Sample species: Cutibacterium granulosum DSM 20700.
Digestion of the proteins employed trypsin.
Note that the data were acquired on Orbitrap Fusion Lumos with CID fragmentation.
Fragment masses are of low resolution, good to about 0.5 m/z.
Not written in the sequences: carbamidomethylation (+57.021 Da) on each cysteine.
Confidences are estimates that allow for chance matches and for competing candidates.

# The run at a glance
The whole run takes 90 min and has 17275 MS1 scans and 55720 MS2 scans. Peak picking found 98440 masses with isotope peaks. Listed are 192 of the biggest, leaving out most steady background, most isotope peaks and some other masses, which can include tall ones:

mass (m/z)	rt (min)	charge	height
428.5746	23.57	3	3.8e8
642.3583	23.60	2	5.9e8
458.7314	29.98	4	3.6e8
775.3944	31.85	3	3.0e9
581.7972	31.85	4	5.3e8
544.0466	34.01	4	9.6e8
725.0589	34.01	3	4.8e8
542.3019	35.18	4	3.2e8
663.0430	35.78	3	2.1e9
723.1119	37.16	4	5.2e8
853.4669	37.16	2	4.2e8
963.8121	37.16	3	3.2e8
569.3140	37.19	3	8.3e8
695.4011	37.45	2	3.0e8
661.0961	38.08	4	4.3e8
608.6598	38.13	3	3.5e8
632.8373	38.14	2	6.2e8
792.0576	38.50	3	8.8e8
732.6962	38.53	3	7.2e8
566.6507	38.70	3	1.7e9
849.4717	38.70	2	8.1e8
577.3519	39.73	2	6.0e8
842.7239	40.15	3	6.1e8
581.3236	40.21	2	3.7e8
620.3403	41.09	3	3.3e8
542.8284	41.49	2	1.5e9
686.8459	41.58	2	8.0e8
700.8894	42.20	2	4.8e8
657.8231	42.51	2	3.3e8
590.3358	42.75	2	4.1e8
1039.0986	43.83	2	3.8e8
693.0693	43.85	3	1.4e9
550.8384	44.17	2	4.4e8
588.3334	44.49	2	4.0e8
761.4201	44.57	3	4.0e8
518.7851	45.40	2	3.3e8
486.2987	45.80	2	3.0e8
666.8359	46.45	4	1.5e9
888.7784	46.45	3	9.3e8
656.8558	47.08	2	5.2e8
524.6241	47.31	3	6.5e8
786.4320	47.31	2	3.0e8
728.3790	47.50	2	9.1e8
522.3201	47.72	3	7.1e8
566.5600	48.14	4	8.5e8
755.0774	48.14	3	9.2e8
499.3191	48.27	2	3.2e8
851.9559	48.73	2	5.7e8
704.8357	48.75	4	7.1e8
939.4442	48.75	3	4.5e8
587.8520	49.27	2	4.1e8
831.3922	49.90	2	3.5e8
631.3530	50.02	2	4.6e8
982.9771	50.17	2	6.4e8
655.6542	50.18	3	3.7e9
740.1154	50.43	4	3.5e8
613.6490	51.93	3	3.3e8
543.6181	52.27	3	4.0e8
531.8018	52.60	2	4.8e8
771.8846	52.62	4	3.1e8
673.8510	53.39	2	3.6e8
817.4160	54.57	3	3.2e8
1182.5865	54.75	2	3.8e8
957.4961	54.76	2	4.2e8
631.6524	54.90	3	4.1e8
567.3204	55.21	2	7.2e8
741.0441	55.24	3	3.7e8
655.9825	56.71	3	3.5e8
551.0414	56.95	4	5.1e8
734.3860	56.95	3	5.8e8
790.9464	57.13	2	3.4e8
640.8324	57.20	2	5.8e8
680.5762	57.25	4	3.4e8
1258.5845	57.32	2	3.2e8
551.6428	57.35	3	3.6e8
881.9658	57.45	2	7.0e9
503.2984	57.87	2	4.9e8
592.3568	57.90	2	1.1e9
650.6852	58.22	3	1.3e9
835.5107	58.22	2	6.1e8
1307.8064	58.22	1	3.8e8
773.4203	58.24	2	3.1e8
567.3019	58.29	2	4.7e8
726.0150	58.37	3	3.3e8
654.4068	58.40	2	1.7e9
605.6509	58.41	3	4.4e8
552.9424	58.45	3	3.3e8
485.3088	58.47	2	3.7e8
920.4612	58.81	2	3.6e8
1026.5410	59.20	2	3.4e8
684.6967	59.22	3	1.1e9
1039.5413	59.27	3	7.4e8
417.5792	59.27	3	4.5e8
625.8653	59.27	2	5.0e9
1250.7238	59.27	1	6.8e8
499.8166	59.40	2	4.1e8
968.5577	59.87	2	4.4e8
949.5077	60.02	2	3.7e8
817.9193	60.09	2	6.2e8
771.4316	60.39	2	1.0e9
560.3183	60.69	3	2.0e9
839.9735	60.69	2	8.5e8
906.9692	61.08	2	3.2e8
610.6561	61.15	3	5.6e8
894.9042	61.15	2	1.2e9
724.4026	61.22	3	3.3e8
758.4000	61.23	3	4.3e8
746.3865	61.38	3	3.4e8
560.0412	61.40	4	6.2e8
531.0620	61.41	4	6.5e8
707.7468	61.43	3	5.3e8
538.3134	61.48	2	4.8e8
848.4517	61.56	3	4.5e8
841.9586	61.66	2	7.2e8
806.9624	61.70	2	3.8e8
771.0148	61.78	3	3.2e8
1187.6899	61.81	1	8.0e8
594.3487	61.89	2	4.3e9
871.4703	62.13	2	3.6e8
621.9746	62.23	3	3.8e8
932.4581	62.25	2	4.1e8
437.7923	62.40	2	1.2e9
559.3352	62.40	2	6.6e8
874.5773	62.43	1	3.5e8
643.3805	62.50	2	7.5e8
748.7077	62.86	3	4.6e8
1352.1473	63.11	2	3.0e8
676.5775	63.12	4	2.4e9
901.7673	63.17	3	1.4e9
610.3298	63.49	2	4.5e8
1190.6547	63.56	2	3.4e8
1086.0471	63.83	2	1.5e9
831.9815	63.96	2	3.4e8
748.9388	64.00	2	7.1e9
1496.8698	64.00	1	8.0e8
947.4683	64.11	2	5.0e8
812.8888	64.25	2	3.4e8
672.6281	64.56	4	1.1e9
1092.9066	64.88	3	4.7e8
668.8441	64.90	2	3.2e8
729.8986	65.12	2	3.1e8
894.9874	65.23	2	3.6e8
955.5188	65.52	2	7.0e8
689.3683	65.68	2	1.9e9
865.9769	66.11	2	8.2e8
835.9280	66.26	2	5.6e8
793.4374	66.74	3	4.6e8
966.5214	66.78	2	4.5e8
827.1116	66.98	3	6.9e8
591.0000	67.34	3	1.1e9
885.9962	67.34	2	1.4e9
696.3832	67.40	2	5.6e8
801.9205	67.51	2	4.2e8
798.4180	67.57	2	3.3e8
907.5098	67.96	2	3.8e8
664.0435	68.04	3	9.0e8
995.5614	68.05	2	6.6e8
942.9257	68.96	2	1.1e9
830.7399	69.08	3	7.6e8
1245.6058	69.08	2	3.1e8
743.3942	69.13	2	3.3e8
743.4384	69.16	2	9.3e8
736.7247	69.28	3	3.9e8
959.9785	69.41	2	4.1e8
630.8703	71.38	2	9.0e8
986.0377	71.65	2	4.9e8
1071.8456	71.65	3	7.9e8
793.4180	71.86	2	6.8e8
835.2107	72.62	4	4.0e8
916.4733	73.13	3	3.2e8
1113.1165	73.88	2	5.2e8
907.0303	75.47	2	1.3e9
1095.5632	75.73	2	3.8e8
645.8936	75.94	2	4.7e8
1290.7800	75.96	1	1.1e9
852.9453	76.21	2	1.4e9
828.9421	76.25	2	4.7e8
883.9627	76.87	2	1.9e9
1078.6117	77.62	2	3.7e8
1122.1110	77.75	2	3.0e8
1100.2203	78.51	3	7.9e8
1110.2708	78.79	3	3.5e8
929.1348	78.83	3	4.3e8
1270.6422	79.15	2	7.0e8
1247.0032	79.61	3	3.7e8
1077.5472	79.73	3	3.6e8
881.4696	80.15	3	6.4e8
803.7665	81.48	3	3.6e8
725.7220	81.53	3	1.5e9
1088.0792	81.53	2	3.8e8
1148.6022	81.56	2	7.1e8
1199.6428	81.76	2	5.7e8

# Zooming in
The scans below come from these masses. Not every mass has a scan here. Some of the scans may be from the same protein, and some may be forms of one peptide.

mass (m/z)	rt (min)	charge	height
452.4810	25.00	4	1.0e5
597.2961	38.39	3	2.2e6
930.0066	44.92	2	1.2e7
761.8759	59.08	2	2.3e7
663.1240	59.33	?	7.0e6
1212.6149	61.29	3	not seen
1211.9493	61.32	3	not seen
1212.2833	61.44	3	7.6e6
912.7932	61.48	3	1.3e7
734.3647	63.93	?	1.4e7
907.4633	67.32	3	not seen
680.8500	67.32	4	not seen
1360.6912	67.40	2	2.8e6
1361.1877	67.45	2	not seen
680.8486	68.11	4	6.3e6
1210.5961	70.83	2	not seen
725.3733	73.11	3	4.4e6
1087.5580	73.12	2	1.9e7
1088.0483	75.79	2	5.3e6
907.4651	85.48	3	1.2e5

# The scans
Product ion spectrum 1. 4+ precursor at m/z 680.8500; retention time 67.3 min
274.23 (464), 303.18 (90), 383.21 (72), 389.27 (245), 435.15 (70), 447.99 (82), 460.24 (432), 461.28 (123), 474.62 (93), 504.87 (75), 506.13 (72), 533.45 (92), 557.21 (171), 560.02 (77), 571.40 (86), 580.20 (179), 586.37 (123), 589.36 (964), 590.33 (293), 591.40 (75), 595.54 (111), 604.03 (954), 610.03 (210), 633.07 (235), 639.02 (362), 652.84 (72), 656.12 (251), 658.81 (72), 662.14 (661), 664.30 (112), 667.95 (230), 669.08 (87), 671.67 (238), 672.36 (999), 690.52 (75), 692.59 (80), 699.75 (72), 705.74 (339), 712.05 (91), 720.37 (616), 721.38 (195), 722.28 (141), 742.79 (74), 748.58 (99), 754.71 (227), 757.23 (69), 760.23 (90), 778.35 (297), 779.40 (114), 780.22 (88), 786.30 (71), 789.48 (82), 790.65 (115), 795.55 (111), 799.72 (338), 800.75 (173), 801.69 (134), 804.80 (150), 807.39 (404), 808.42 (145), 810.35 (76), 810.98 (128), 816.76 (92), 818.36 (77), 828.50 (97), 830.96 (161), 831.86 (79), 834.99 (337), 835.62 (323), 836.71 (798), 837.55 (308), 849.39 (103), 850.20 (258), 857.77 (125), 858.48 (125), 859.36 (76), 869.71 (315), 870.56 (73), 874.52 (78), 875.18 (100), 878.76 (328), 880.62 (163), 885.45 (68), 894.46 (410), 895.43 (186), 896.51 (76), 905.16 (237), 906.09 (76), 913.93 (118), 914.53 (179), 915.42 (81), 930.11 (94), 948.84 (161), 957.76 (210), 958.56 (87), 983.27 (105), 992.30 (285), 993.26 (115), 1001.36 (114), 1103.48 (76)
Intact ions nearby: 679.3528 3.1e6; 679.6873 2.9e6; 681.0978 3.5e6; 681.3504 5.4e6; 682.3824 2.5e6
Peptide candidates: {"HILVQVVDDVAGHTLASASSMEADVR": "99%"}
Source protein: Large ribosomal subunit protein uL18 (rplR, U1F7Y6)
What each peak is:
274.23,y2
389.27,y3
460.24,y4
461.28,y4 M+1
560.02,b10 2+
589.36,y5
590.33,y5 M+1
591.40,b5
595.54,b11 2+
639.02,b19 3+
690.52,b6
692.59,b13 2+
720.37,y6
721.38,y6 M+1
789.48,b7 or y7-H2O
790.65,b15-H2O 2+
799.72,b15 2+
807.39,y7
808.42,y7 M+1
834.99,b16 2+
869.71,b17-H2O 2+
878.76,b17 2+
894.46,y8
895.43,y8 M+1
905.16,b18-H2O 2+
913.93,b18 2+
1001.36,b20 2+

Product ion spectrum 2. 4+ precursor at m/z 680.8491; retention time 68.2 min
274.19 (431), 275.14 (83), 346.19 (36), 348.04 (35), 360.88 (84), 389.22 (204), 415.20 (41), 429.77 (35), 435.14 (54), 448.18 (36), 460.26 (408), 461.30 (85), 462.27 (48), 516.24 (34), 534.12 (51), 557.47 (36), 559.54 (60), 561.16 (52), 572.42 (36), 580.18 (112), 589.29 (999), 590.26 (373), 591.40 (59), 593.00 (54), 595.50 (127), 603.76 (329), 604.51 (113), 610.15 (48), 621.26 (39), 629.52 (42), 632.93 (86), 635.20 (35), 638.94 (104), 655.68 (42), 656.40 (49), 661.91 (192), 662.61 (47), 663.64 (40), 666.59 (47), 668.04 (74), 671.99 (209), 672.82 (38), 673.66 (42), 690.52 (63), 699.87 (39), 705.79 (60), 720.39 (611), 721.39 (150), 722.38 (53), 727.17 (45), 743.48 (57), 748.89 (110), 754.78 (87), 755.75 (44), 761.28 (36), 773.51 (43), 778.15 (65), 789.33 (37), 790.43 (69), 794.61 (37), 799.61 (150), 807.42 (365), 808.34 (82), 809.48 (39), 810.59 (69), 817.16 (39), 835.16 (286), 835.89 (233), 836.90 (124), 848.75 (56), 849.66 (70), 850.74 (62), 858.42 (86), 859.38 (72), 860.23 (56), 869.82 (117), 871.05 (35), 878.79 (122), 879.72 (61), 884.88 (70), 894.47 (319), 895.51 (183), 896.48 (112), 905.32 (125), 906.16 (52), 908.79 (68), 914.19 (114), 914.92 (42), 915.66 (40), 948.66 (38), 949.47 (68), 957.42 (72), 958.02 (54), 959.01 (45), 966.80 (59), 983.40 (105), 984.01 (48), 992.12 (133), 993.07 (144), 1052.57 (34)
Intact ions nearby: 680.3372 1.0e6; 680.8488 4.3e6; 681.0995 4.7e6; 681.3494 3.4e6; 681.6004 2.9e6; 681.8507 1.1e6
The same precursor as scan 1. Recurring here: scan 1's b18 2+, y2, y3, y4, y5, y6, y7 and y8.
Peptide candidates: {"HILVQVVDDVAGHTLASASSMEADVR": "99%"}
Source protein: Large ribosomal subunit protein uL18 (rplR, U1F7Y6)
What each peak is:
274.19,y2
360.88,y6 2+
389.22,y3
460.26,y4
461.30,y4 M+1
589.29,y5
590.26,y5 M+1
595.50,b11 2+
690.52,b6
720.39,y6
721.39,y6 M+1
799.61,b15 2+
807.42,y7
808.34,y7 M+1
835.16,b16 2+
878.79,b17 2+
894.47,y8
895.51,y8 M+1
914.19,b18 2+
992.12,b20-H2O 2+
1052.57,y10

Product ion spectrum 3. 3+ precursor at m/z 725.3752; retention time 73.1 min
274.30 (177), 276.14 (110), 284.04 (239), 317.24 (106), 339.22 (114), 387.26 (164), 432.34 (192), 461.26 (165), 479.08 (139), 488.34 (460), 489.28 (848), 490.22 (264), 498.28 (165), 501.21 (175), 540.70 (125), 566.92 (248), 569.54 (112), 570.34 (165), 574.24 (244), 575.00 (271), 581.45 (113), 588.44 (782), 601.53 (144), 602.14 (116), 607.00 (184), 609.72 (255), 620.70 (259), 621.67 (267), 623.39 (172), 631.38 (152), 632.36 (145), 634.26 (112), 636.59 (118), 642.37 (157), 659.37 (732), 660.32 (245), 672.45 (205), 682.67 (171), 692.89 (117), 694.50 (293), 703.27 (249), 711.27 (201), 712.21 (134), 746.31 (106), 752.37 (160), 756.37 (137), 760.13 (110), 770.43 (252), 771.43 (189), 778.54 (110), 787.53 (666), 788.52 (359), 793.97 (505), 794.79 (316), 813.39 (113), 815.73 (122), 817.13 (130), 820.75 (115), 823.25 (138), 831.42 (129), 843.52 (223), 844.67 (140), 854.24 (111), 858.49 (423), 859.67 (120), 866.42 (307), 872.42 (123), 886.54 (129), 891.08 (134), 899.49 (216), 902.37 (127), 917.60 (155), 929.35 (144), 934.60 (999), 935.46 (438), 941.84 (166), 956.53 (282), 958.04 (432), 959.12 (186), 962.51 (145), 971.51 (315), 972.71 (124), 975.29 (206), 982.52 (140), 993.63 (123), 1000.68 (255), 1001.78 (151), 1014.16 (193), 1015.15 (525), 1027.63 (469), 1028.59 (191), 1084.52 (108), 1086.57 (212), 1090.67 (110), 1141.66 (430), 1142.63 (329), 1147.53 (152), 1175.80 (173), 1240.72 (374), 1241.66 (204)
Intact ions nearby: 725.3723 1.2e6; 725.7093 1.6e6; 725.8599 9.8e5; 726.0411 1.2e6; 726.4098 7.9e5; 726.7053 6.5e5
Peptide candidates: {"IGPVMNSAWAGGVFQAVGDGLK": "99%"}
Source protein: NADH-quinone oxidoreductase subunit H (nuoH, U1FBE8)
What each peak is:
317.24,y3
432.34,y4
489.28,y5
490.22,y5 M+1
498.28,b5
588.44,y6
659.37,y7
660.32,y7 M+1
770.43,b8
787.53,y8
788.52,y8 M+1
793.97,b16 2+
843.52,b17 2+
917.60,y9-NH3
934.60,y9
935.46,y9 M+1
956.53,b9
958.04,b20 2+
1027.63,b10
1028.59,b10 M+1
1090.67,y11
1141.66,b12
1142.63,b12 M+1
1240.72,b13
1241.66,b13 M+1

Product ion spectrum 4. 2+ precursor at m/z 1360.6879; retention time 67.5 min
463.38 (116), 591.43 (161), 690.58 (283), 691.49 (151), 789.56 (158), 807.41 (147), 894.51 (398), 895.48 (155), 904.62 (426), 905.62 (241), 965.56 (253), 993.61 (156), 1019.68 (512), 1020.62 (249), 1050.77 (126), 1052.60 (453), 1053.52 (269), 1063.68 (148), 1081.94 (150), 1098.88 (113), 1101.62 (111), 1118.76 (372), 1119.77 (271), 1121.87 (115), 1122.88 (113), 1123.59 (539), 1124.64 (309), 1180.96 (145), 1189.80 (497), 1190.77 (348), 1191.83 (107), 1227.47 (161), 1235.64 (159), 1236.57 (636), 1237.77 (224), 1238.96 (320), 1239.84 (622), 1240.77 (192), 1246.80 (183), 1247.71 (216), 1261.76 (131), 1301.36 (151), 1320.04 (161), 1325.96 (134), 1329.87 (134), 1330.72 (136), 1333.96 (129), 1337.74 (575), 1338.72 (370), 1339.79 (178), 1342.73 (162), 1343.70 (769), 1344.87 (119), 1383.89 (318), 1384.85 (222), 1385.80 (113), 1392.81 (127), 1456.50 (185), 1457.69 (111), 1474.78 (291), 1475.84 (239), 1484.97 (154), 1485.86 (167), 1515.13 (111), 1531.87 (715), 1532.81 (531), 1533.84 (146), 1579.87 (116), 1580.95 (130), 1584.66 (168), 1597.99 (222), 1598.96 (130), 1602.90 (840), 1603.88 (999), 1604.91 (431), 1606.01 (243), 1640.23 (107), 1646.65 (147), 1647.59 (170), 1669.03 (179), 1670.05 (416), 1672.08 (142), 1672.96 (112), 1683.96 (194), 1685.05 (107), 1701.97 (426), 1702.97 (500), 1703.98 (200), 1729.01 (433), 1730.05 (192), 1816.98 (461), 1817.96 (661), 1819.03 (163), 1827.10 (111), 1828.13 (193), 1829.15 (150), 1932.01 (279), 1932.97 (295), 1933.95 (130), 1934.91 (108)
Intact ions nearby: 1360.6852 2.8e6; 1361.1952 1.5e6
The same neutral mass as scan 2, in a different charge state. Recurring here: scan 2's b6, y7, y8 and y10.
Peptide candidates: {"HILVQVVDDVAGHTLASASSMEADVR": "99%"}
Source protein: Large ribosomal subunit protein uL18 (rplR, U1F7Y6)
What each peak is:
463.38,b4
591.43,b5
690.58,b6
691.49,b6 M+1
789.56,b7
807.41,y7
894.51,y8
895.48,y8 M+1
904.62,b8
905.62,b8 M+1
965.56,y9
1019.68,b9
1020.62,b9 M+1
1052.60,y10
1053.52,y10 M+1
1101.62,b10-NH3
1118.76,b10
1119.77,b10 M+1
1123.59,y11
1124.64,y11 M+1
1189.80,b11
1190.77,b11 M+1
1236.57,y12
1237.77,y12 M+1
1246.80,b12
1337.74,y13
1338.72,y13 M+1
1383.89,b13
1384.85,b13 M+1
1474.78,y14
1475.84,y14 M+1
1484.97,b14
1485.86,b14 M+1
1531.87,y15
1532.81,y15 M+1
1580.95,b15-NH3
1597.99,b15
1598.96,b15 M+1
1602.90,y16
1603.88,y16 M+1
1669.03,b16
1683.96,y17-H2O
1685.05,y17-H2O M+1
1701.97,y17
1702.97,y17 M+1
1816.98,y18
1827.10,b18
1932.01,y19
1932.97,y19 M+1

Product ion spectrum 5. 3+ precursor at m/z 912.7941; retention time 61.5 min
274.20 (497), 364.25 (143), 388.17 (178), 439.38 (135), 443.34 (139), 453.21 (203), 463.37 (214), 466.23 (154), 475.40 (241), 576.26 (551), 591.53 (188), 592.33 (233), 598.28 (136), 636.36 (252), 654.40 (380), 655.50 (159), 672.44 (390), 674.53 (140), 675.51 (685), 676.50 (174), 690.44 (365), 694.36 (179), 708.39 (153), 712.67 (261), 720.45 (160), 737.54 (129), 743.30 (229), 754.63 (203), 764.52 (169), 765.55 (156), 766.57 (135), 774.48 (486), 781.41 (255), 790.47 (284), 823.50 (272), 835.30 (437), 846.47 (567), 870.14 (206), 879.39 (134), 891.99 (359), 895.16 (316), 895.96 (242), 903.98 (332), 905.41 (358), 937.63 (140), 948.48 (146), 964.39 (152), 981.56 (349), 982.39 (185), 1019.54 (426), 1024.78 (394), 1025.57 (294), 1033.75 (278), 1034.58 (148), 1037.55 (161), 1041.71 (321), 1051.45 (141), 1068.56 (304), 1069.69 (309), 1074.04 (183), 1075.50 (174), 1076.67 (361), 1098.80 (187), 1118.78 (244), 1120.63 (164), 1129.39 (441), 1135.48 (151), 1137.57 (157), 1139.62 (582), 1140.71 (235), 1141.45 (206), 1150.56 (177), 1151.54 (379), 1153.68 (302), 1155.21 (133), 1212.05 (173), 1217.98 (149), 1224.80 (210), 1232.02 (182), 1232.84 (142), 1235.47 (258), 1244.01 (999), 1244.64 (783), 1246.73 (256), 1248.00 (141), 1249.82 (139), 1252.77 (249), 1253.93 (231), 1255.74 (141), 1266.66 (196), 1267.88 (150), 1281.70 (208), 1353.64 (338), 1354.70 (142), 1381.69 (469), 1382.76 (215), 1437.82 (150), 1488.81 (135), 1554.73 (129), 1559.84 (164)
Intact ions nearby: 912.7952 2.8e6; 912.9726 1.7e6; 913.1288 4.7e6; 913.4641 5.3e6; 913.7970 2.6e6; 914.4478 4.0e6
Against scan 1, the neutral mass is about 15.99 Da heavier. The peaks in common include that scan's b6, b16 2+ and y2.
Peptide candidates: {"HILVQVVDDVAGHTLASASSM[Oxidation]EADVR": "99%"}
Source protein: Large ribosomal subunit protein uL18 (rplR, U1F7Y6)
What each peak is:
274.20,y2
364.25,b3
463.37,b4
672.44,b6-H2O
690.44,b6
774.48,y15 2+
790.47,b15-H2O 2+
835.30,b16 2+
948.48,b19-H2O 2+
964.39,y9-NH3
981.56,y9
982.39,y9 M+1
1019.54,b9
1051.45,y10-NH3
1068.56,y10
1118.78,b10
1137.57,y22 2+
1232.02,b24 2+
1244.01,y24 2+
1246.73,b12
1281.70,b25 2+
1353.64,y13
1354.70,y13 M+1

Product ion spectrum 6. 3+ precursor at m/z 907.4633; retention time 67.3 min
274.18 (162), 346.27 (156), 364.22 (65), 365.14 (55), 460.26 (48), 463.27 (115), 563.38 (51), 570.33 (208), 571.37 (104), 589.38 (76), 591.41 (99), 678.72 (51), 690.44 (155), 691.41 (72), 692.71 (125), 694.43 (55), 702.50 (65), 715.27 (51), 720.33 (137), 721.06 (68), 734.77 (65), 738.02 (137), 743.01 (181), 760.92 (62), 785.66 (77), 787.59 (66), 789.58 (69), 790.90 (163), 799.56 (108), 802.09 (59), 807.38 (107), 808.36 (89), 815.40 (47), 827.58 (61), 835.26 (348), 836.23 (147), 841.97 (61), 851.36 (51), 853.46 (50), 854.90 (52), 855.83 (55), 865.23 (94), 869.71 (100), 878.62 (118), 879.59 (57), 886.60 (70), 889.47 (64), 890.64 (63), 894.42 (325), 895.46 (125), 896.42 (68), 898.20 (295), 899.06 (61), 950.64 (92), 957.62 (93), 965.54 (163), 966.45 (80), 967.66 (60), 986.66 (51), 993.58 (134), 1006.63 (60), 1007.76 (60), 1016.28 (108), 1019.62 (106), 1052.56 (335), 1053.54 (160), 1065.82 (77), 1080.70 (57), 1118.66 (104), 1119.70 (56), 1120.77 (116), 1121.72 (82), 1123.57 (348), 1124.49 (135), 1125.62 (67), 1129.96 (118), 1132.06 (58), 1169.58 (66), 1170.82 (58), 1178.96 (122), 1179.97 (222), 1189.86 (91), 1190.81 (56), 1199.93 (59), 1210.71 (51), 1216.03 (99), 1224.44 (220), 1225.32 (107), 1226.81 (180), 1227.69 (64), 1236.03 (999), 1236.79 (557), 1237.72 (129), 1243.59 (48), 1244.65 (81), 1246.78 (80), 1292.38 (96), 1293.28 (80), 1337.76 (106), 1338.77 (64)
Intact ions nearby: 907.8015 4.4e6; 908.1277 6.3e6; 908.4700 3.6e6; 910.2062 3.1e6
The same neutral mass as scan 2, in a different charge state. The peaks in common include that scan's b17 2+, y2, y4, y5, y6, y7, y8 and y10.
Peptide candidates: {"HILVQVVDDVAGHTLASASSMEADVR": "99%"}
Source protein: Large ribosomal subunit protein uL18 (rplR, U1F7Y6)
What each peak is:
274.18,y2
364.22,b3
460.26,y4
463.27,b4
563.38,a5
589.38,y5
591.41,b5
690.44,b6
691.41,b6 M+1
692.71,b13 2+
720.33,y6
738.02,y14 2+
743.01,b14 2+
789.58,b7
799.56,b15 2+
802.09,y16 2+
807.38,y7
835.26,b16 2+
851.36,y17 2+
869.71,b17-H2O 2+
878.62,b17 2+
886.60,b8-H2O
894.42,y8
895.46,y8 M+1
957.62,b19 2+ or y19-H2O 2+
965.54,y9
1016.28,y20 2+
1019.62,b9
1052.56,y10
1053.54,y10 M+1
1118.66,b10
1119.70,b10 M+1
1123.57,y11
1124.49,y11 M+1
1129.96,y22 2+
1178.96,y23 2+
1224.44,b24 2+
1226.81,y24-H2O 2+
1236.03,y24 2+
1246.78,b12
1292.38,y25 2+
1337.76,y13
1338.77,y13 M+1

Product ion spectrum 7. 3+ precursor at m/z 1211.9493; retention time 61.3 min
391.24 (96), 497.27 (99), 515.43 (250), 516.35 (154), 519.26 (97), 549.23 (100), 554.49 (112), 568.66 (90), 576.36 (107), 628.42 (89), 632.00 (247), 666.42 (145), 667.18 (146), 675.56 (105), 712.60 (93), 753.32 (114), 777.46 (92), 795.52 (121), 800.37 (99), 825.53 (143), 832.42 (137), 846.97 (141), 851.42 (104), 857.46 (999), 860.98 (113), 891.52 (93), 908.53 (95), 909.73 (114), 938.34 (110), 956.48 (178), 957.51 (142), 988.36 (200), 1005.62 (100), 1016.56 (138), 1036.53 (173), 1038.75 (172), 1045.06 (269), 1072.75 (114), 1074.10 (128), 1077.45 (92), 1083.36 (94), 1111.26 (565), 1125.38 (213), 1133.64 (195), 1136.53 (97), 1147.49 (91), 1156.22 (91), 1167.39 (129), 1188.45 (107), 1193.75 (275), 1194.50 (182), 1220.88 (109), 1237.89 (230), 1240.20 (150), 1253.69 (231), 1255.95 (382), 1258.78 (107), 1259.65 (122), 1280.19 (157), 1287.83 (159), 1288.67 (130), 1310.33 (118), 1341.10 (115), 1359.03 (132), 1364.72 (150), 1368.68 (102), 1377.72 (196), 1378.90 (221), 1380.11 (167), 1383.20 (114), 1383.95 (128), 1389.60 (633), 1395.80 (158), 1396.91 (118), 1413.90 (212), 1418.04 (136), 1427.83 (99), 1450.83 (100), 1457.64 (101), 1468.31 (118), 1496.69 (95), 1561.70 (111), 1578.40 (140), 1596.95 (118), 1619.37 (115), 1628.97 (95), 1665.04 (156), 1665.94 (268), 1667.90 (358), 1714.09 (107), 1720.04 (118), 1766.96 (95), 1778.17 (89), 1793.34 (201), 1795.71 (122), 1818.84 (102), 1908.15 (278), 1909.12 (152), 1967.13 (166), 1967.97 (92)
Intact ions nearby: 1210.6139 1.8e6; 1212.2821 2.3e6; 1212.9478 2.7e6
Peptide candidates: {"LVTANAIVSGETVSAPGGENVPLAGATSNVPETPKGDN": "90%"}
Source protein: NADH-quinone oxidoreductase subunit H (nuoH, U1FBE8)
What each peak is:
666.42,b7-NH3
857.46,y8
908.53,b10-H2O
956.48,y9
1005.62,y20 2+
1111.26,y23 2+
1255.95,b13
1258.78,y12
1368.68,y14-H2O
1383.20,y29 2+
1389.60,b30 2+
1395.80,b15-H2O
1396.91,b15-H2O M+1
1413.90,b15
1457.64,y15
1667.90,y17
1766.96,y18
1967.13,b21
1967.97,b21 M+1

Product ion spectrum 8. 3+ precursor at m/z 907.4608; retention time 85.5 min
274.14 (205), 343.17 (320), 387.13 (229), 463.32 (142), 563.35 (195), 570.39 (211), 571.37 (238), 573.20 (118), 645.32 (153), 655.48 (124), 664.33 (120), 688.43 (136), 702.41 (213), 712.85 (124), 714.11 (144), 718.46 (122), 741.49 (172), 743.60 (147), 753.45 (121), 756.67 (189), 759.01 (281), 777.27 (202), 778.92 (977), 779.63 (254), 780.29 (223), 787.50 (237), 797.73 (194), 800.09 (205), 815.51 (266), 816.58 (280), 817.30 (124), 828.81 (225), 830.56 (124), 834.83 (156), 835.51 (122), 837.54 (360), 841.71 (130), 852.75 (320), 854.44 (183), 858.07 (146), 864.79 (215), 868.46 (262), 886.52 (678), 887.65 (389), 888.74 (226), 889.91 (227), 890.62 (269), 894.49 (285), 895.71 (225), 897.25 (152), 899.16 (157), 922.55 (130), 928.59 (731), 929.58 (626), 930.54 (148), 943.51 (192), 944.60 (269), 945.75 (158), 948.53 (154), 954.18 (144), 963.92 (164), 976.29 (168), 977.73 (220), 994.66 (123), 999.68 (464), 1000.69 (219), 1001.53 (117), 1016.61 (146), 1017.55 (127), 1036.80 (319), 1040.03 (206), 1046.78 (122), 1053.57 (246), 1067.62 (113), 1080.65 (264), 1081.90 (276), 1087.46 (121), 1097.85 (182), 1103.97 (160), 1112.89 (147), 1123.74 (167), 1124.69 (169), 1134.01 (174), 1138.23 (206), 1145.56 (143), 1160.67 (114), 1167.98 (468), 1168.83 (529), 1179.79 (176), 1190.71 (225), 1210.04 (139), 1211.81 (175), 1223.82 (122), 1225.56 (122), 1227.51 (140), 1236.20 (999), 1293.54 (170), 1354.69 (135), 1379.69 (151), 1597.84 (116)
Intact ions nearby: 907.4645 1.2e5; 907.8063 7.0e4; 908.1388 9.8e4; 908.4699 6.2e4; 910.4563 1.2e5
Same neutral mass as scan 4, in a different charge state, but 18 min later. The peaks in common include scan 4's b4, b15 and y8.
Peptide candidates: {"HILVQVVDDVAGHTLASASSMEADVR": "90%"}
Source protein: Large ribosomal subunit protein uL18 (rplR, U1F7Y6)
What each peak is:
274.14,y2
463.32,b4
886.52,b8-H2O
887.65,b8-H2O M+1
894.49,y8
1597.84,b15

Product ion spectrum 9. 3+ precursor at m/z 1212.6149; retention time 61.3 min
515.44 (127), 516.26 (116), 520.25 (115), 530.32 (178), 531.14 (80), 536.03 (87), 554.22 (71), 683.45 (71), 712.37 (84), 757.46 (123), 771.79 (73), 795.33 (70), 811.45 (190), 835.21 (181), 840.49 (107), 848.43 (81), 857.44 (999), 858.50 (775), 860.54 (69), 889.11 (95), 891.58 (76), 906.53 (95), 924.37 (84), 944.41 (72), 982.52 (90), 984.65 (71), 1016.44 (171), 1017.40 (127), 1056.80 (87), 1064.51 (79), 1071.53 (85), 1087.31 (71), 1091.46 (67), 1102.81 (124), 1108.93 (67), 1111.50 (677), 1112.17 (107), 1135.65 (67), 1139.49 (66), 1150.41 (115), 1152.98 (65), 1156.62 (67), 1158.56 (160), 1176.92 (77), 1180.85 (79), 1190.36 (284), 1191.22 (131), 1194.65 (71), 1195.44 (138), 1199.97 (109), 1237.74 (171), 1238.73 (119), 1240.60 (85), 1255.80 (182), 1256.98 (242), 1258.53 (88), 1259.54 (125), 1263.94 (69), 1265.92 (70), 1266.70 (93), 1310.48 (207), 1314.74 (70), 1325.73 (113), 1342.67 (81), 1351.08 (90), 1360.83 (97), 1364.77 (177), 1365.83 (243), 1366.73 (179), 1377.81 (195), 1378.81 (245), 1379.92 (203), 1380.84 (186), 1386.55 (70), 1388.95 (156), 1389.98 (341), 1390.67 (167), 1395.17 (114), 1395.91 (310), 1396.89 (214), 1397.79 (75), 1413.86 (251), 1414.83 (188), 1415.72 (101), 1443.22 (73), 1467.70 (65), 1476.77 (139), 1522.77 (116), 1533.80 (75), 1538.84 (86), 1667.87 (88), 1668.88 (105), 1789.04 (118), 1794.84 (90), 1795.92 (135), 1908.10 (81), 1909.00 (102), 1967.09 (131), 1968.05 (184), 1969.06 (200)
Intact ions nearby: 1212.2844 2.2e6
Peptide candidates: {"LVTANAIVSGETVSAPGGENVPLAGATSN[Deamidated]VPETPKGDN as its M+1 isotope": "60%", "LVTANAIVSGETVSAPGGENVPLAGATSNVPETPKGDN[Deamidated] as its M+1 isotope": "25%"}
Source protein: NADH-quinone oxidoreductase subunit H (nuoH, U1FBE8)
What each peak is under the best match:
530.32,y5
531.14,y5 M+1
683.45,b7
835.21,y17 2+
840.49,y8-NH3
857.44,y8
1071.53,y10
1111.50,y23 2+
1156.62,b12
1158.56,y11
1237.74,b13-H2O
1238.73,b13-H2O M+1
1240.60,y26 2+
1255.80,b13
1259.54,y12
1314.74,a14
1325.73,b14-NH3
1342.67,b14
1389.98,b30 2+
1395.91,b15-H2O
1396.89,b15-H2O M+1
1413.86,b15
1414.83,b15 M+1
1467.70,y31-H2O 2+
1476.77,y31 2+
1668.88,y17
1967.09,b21
1968.05,b21 M+1

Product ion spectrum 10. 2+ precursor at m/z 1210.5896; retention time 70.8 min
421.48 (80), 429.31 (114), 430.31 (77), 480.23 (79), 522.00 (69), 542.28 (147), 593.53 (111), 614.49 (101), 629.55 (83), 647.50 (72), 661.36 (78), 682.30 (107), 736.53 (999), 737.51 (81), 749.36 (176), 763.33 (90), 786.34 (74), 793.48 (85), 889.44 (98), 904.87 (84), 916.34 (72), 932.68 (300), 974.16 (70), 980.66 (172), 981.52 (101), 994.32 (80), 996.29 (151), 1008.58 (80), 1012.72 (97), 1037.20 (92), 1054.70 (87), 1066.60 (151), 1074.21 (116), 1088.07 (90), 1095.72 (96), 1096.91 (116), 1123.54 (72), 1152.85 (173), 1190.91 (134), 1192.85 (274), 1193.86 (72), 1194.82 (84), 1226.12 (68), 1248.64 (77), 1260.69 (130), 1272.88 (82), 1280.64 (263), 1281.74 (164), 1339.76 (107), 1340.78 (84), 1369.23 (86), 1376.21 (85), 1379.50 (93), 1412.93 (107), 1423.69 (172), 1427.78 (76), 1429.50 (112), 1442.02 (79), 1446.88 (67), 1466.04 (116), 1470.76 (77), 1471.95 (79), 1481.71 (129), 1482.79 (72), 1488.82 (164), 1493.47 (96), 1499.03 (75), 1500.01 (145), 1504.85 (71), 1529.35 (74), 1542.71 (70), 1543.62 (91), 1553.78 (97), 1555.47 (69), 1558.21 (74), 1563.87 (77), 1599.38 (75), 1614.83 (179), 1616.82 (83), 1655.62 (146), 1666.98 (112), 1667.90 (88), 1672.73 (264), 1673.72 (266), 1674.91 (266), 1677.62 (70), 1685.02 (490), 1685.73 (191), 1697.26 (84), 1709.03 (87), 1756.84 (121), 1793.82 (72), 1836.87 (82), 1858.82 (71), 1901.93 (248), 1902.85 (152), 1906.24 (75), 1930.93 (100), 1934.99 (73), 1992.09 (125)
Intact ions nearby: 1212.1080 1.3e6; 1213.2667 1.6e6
Peptide candidates: {"QSVSEEFDAFAGGYPVPPLPGQK": "90%"}
Source protein: NADH-quinone oxidoreductase subunit H (nuoH, U1FBE8)
What each peak is:
429.31,y4
542.28,y5
736.53,y7
737.51,y7 M+1
932.68,y9
1095.72,y10
1123.54,b10-NH3
1152.85,y11
1280.64,y13
1281.74,y13 M+1
1427.78,y14
1470.76,b14-H2O
1488.82,b14
1499.03,y15
1666.98,b16-H2O
1667.90,b16-H2O M+1
1685.02,b16
1992.09,b19

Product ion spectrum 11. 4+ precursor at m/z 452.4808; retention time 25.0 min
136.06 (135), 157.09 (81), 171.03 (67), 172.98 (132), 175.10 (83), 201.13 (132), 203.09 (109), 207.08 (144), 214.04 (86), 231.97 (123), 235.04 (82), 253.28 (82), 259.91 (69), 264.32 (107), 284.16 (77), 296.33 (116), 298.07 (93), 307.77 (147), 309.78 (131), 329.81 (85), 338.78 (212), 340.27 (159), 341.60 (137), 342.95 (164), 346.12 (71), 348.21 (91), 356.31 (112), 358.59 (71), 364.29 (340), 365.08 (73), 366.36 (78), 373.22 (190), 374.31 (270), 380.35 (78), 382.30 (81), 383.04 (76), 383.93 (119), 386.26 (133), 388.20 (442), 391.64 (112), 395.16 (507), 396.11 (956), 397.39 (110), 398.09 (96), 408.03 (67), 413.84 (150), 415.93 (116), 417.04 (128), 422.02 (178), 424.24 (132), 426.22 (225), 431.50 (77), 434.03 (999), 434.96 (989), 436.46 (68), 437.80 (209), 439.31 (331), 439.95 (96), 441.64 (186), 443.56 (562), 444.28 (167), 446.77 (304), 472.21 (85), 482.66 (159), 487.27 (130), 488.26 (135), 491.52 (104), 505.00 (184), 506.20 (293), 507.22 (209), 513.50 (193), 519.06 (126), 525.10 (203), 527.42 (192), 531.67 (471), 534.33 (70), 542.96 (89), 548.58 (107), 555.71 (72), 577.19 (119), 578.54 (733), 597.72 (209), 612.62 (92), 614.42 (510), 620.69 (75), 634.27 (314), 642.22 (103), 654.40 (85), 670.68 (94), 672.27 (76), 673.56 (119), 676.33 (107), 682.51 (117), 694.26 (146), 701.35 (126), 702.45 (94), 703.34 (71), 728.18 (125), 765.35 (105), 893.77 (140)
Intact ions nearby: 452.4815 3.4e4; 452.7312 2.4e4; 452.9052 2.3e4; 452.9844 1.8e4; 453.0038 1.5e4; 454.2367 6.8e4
Peptide candidates: {"QAWHSTAQAVLSTHNR": "99%"}
Source protein: Bifunctional glutamine-synthetase adenylyltransferase/deadenyltransferase (H641_07442, U1F9T5)
What each peak is:
175.10,y1
364.29,y6 2+
366.36,y10 3+
386.26,b3
426.22,y3
446.77,b8-H2O 2+
491.52,b9 2+
513.50,y9 2+
527.42,y4
597.72,b11 2+
614.42,y5

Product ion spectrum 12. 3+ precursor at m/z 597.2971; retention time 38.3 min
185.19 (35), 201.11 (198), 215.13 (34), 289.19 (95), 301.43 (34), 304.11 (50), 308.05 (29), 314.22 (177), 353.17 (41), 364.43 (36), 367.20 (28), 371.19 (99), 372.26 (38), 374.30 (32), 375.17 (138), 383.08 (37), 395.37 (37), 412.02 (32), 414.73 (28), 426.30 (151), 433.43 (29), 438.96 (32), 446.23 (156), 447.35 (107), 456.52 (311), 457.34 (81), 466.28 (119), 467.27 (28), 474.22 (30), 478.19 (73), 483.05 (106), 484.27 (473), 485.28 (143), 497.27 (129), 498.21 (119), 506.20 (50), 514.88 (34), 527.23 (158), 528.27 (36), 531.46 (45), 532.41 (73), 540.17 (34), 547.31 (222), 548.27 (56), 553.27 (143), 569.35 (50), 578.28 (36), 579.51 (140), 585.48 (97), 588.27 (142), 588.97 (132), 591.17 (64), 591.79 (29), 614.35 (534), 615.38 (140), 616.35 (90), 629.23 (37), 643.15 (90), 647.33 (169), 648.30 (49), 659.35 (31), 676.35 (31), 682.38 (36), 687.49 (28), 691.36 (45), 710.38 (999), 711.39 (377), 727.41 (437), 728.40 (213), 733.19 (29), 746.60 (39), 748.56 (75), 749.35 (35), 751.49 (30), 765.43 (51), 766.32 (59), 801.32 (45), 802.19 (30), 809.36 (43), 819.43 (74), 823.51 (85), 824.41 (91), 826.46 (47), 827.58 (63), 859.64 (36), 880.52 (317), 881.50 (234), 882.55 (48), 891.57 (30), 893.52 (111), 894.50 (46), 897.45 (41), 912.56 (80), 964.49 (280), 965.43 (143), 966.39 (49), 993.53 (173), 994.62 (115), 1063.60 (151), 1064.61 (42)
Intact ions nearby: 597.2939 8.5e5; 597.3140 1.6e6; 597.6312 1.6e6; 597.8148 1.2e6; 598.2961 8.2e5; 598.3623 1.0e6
Against scan 11, this peptide measures about 17.02 Da lighter. The peaks in common include scan 11's y3, y4 and y5. Shifted by that mass, divided by the ion's charge: that scan's b9 2+ to 483.05, b11 2+ to 588.97.
Peptide candidates: {"[Gln->pyro-Glu]-QAWHSTAQAVLSTHNR": "99%"}
Source protein: Bifunctional glutamine-synthetase adenylyltransferase/deadenyltransferase (H641_07442, U1F9T5)
What each peak is:
289.19,y2
426.30,y3
483.05,b9 2+
506.20,b4
527.23,y4
528.27,y4 M+1
532.41,b10 2+
588.97,b11 2+
614.35,y5
615.38,y5 M+1
643.15,y12 2+
676.35,b6-H2O
710.38,y6-NH3
727.41,y6
728.40,y6 M+1
751.49,b14 2+
765.43,b7
826.46,y7
880.52,y8-NH3
893.52,b8
894.50,b8 M+1
897.45,y8
964.49,b9
965.43,b9 M+1
1063.60,b10
1064.61,b10 M+1

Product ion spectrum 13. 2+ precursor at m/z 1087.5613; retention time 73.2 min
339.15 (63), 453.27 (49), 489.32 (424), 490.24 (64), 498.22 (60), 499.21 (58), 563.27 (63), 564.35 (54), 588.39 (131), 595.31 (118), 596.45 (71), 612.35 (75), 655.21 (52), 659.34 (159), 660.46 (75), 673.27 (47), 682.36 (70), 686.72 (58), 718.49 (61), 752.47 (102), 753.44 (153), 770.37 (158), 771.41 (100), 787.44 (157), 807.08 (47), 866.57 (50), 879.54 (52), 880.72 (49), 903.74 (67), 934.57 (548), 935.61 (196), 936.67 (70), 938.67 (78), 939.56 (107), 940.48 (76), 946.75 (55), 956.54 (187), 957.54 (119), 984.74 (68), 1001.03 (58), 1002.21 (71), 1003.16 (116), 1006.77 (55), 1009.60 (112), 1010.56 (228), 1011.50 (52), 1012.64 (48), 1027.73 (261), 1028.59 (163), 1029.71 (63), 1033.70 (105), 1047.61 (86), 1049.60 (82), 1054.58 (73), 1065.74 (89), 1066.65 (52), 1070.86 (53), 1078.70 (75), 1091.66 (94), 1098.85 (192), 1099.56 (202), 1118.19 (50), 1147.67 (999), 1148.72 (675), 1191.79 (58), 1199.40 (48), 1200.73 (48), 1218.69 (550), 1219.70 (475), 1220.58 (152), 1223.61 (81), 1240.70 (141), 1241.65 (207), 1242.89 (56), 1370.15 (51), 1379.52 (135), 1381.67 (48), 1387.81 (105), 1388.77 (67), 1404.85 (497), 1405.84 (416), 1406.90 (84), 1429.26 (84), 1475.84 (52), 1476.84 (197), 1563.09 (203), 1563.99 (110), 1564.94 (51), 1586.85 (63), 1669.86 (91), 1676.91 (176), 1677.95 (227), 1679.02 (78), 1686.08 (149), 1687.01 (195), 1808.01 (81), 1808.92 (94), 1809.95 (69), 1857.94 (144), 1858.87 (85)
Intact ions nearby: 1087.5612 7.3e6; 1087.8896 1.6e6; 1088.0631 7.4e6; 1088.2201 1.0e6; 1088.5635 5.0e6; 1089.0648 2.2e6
Same neutral mass as scan 3, in a different charge state and at about the same time. The peaks in common include scan 3's b9, b10, b13, y5, y6, y7, y8 and y9.
Peptide candidates: {"IGPVMNSAWAGGVFQAVGDGLK": "99%"}
Source protein: NADH-quinone oxidoreductase subunit H (nuoH, U1FBE8)
What each peak is:
489.32,y5
490.24,y5 M+1
498.22,b5
588.39,y6
595.31,b6-NH3
612.35,b6
659.34,y7
660.46,y7 M+1
682.36,b7-NH3
752.47,b8-H2O
753.44,b8-NH3
770.37,b8
771.41,b8 M+1
787.44,y8
934.57,y9
935.61,y9 M+1
939.56,b9-NH3
940.48,b9-NH3 M+1
956.54,b9
957.54,b9 M+1
1009.60,b10-H2O
1010.56,b10-NH3
1011.50,b10-NH3 M+1
1027.73,b10
1028.59,b10 M+1
1033.70,y10
1078.70,parent-H2O 2+
1147.67,y12
1148.72,y12 M+1
1200.73,y13-H2O
1218.69,y13
1219.70,y13 M+1
1223.61,b13-NH3
1240.70,b13
1387.81,b14 or y14-NH3
1404.85,y14
1405.84,y14 M+1
1475.84,y15
1586.85,b16
1676.91,y17
1677.95,y17 M+1
1808.01,y18
1808.92,y18 M+1
1857.94,b19
1858.87,b19 M+1

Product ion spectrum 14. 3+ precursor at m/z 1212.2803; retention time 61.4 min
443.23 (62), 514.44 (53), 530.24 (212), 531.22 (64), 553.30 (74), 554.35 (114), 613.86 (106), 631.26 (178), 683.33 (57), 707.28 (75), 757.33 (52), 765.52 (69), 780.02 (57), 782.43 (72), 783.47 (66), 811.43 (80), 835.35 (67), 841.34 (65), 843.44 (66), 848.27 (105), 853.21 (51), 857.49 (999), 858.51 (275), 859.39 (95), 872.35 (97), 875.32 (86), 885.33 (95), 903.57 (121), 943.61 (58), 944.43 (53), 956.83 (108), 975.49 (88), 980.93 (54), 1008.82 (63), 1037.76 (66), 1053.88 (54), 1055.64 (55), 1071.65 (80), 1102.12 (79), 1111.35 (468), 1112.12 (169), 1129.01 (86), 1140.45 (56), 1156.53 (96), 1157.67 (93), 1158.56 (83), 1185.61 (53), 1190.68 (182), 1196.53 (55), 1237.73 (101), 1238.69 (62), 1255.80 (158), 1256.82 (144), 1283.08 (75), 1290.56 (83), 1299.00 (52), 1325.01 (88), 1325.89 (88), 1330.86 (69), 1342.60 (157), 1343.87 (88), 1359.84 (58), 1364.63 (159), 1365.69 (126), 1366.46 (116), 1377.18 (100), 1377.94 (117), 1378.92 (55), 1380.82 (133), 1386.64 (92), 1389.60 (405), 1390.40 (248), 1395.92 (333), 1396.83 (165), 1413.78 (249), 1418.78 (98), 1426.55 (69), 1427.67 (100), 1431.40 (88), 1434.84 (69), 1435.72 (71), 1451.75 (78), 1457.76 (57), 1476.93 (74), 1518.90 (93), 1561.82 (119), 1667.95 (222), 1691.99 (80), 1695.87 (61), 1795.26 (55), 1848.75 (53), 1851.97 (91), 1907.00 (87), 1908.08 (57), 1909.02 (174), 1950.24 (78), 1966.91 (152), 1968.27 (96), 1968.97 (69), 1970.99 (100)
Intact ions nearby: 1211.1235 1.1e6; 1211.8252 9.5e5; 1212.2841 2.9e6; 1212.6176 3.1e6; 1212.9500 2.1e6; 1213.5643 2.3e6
Relative to scan 7, the neutral mass is about 0.99 Da heavier. Shared peaks include scan 7's b13, b15, b30 2+, y8, y15, y17 and y23 2+.
Peptide candidates: {"LVTANAIVSGETVSAPGGEN[Deamidated]VPLAGATSNVPETPKGDN": "75%", "LVTANAIVSGETVSAPGGENVPLAGATSN[Deamidated]VPETPKGDN": "5%", "LVTANAIVSGETVSAPGGENVPLAGATSNVPETPKGDN as its M+1 isotope": "5%"}
Source protein: NADH-quinone oxidoreductase subunit H (nuoH, U1FBE8)
What each peak is under the best match:
530.24,y5
531.22,y5 M+1
553.30,b6-NH3
631.26,y6
683.33,b7
765.52,b8-NH3
782.43,b8
857.49,y8
858.51,y8 M+1
975.49,b21-H2O 2+
1055.64,b11
1111.35,y23 2+
1140.45,y11-NH3
1156.53,b12
1190.68,y25 2+
1237.73,b13-H2O
1255.80,b13
1256.82,b13 M+1
1283.08,b28 2+
1290.56,y27 2+
1342.60,b14
1380.82,b30-H2O 2+
1386.64,y14
1389.60,b30 2+
1395.92,b15-H2O
1396.83,b15-H2O M+1
1413.78,b15
1457.76,y15
1476.93,y31 2+
1667.95,y17

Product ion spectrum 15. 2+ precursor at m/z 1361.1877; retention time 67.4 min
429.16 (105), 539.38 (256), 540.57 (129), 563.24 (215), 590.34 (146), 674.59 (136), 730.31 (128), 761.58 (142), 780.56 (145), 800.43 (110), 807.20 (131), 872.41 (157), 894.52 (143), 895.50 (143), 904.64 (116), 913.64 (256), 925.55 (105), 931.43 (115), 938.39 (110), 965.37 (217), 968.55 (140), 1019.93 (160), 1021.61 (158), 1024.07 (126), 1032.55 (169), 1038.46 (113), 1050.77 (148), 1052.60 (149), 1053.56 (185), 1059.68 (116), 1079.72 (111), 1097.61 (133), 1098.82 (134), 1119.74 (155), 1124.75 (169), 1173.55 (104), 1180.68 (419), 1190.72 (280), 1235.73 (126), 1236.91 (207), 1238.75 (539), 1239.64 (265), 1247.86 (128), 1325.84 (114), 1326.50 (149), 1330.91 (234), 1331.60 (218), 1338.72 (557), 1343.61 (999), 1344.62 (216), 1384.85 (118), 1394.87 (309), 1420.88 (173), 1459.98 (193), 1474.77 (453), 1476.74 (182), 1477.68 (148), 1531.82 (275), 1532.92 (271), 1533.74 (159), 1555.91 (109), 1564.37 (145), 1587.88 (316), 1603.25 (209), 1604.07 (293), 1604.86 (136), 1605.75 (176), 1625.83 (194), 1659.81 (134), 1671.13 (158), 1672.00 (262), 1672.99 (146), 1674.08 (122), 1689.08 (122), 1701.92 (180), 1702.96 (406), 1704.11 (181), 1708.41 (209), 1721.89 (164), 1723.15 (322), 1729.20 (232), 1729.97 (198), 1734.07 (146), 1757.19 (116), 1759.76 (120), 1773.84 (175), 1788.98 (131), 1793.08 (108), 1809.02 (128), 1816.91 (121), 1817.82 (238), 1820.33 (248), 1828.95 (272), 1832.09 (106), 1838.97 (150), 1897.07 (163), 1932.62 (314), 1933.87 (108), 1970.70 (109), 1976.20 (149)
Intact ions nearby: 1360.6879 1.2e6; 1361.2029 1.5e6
Relative to scan 6, this peptide measures about 0.99 Da heavier. Shared peaks include scan 6's y8, y9 and y10.
Peptide candidates: {"HILVQ[Deamidated]VVDDVAGHTLASASSMEADVR": "55%", "HILVQVVDDVAGHTLASASSMEADVR as its M+1 isotope": "25%"}
Source protein: Large ribosomal subunit protein uL18 (rplR, U1F7Y6), if the peptide is right
What each peak is under the best match:
674.59,b6-NH3
894.52,y8
965.37,y9
1052.60,y10
1119.74,b10
1173.55,b11-NH3
1190.72,b11
1247.86,b12
1384.85,b13
1474.77,y14
1531.82,y15
1532.92,y15 M+1
1701.92,y17
1816.91,y18
1897.07,b19-H2O

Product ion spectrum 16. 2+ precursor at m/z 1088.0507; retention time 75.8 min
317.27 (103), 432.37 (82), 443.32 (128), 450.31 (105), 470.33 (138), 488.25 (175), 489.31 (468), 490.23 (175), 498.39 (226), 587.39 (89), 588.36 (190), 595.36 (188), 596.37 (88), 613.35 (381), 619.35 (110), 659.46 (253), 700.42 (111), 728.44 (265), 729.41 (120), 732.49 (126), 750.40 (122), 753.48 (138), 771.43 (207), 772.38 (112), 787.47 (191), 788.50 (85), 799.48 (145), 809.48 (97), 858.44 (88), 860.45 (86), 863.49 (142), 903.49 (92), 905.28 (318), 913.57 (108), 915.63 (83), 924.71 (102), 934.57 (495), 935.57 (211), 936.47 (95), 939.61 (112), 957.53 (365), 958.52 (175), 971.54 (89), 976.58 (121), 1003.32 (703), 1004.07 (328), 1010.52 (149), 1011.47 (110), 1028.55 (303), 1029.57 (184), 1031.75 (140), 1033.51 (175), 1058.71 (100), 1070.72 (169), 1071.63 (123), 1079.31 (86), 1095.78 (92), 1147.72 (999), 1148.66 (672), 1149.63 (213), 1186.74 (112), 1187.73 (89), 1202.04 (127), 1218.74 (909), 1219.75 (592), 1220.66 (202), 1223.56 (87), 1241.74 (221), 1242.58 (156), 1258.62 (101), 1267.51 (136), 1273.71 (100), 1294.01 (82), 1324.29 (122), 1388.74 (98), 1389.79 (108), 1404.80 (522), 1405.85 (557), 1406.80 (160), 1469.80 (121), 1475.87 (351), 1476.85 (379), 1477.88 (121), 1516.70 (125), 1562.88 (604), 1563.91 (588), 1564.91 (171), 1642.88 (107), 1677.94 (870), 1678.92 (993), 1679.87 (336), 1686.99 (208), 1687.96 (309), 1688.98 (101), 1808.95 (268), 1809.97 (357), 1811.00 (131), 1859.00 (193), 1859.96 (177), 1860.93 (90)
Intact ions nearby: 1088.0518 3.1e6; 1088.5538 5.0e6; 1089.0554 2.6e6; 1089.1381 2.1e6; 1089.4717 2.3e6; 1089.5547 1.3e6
Relative to scan 13, the neutral mass is about 0.98 Da heavier. The peaks in common include that scan's y7, y8, y9, y10, y12, y13, y14 and y15.
Peptide candidates: {"IGPVMN[Deamidated]SAWAGGVFQAVGDGLK": "98%"}
Source protein: NADH-quinone oxidoreductase subunit H (nuoH, U1FBE8)
What each peak is:
317.27,y3
432.37,y4
470.33,a5
489.31,y5
490.23,y5 M+1
498.39,b5
588.36,y6
595.36,b6-H2O
613.35,b6
659.46,y7
700.42,b7
753.48,b8-H2O
771.43,b8
772.38,b8 M+1
787.47,y8
788.50,y8 M+1
905.28,y18 2+
934.57,y9
935.57,y9 M+1
939.61,b9-H2O
957.53,b9
958.52,b9 M+1
1003.32,y20 2+
1010.52,b10-H2O
1028.55,b10
1029.57,b10 M+1
1031.75,y21 2+
1033.51,y10
1079.31,parent-H2O 2+
1147.72,y12
1148.66,y12 M+1
1218.74,y13
1219.75,y13 M+1
1241.74,b13
1242.58,b13 M+1
1388.74,b14
1404.80,y14
1405.85,y14 M+1
1475.87,y15
1476.85,y15 M+1
1516.70,b15
1562.88,y16
1563.91,y16 M+1
1677.94,y17
1678.92,y17 M+1
1686.99,b17
1808.95,y18
1809.97,y18 M+1
1859.00,b19
1859.96,b19 M+1

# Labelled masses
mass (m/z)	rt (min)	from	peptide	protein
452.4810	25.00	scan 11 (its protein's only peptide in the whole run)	QAWHSTAQAVLSTHNR	Bifunctional glutamine-synthetase adenylyltransferase/deadenyltransferase (U1F9T5) (rests on one peptide)
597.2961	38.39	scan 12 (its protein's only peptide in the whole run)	[Gln->pyro-Glu]-QAWHSTAQAVLSTHNR	Bifunctional glutamine-synthetase adenylyltransferase/deadenyltransferase (U1F9T5) (rests on one peptide)
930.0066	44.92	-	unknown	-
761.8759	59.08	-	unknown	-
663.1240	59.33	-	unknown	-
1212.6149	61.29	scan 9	LVTANAIVSGETVSAPGGENVPLAGATSN[Deamidated]VPETPKGDN as its M+1 isotope (uncertain)	nuoH
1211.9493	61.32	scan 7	LVTANAIVSGETVSAPGGENVPLAGATSNVPETPKGDN	nuoH
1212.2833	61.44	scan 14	LVTANAIVSGETVSAPGGEN[Deamidated]VPLAGATSNVPETPKGDN (modification uncertain)	nuoH
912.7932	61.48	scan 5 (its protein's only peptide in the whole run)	HILVQVVDDVAGHTLASASSM[Oxidation]EADVR	rplR (rests on one peptide)
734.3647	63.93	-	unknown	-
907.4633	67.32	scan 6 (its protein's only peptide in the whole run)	HILVQVVDDVAGHTLASASSMEADVR	rplR (rests on one peptide)
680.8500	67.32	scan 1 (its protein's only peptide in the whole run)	HILVQVVDDVAGHTLASASSMEADVR	rplR (rests on one peptide)
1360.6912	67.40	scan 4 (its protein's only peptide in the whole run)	HILVQVVDDVAGHTLASASSMEADVR	rplR (rests on one peptide)
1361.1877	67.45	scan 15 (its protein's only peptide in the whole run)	HILVQ[Deamidated]VVDDVAGHTLASASSMEADVR (uncertain)	rplR, if the peptide is right (rests on one peptide)
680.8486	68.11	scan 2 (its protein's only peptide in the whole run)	HILVQVVDDVAGHTLASASSMEADVR	rplR (rests on one peptide)
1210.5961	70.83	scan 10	QSVSEEFDAFAGGYPVPPLPGQK	nuoH
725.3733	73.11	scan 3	IGPVMNSAWAGGVFQAVGDGLK	nuoH
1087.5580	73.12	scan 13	IGPVMNSAWAGGVFQAVGDGLK	nuoH
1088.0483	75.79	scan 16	IGPVMN[Deamidated]SAWAGGVFQAVGDGLK	nuoH
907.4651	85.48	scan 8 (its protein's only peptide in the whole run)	HILVQVVDDVAGHTLASASSMEADVR	rplR (rests on one peptide)

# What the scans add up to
- Scans 3, 7, 9, 10, 13, 14 and 16: 3 peptides of NADH-quinone oxidoreductase subunit H (nuoH, U1FBE8). These scans cover residues 50-71 and 396-456 of its 456 residues.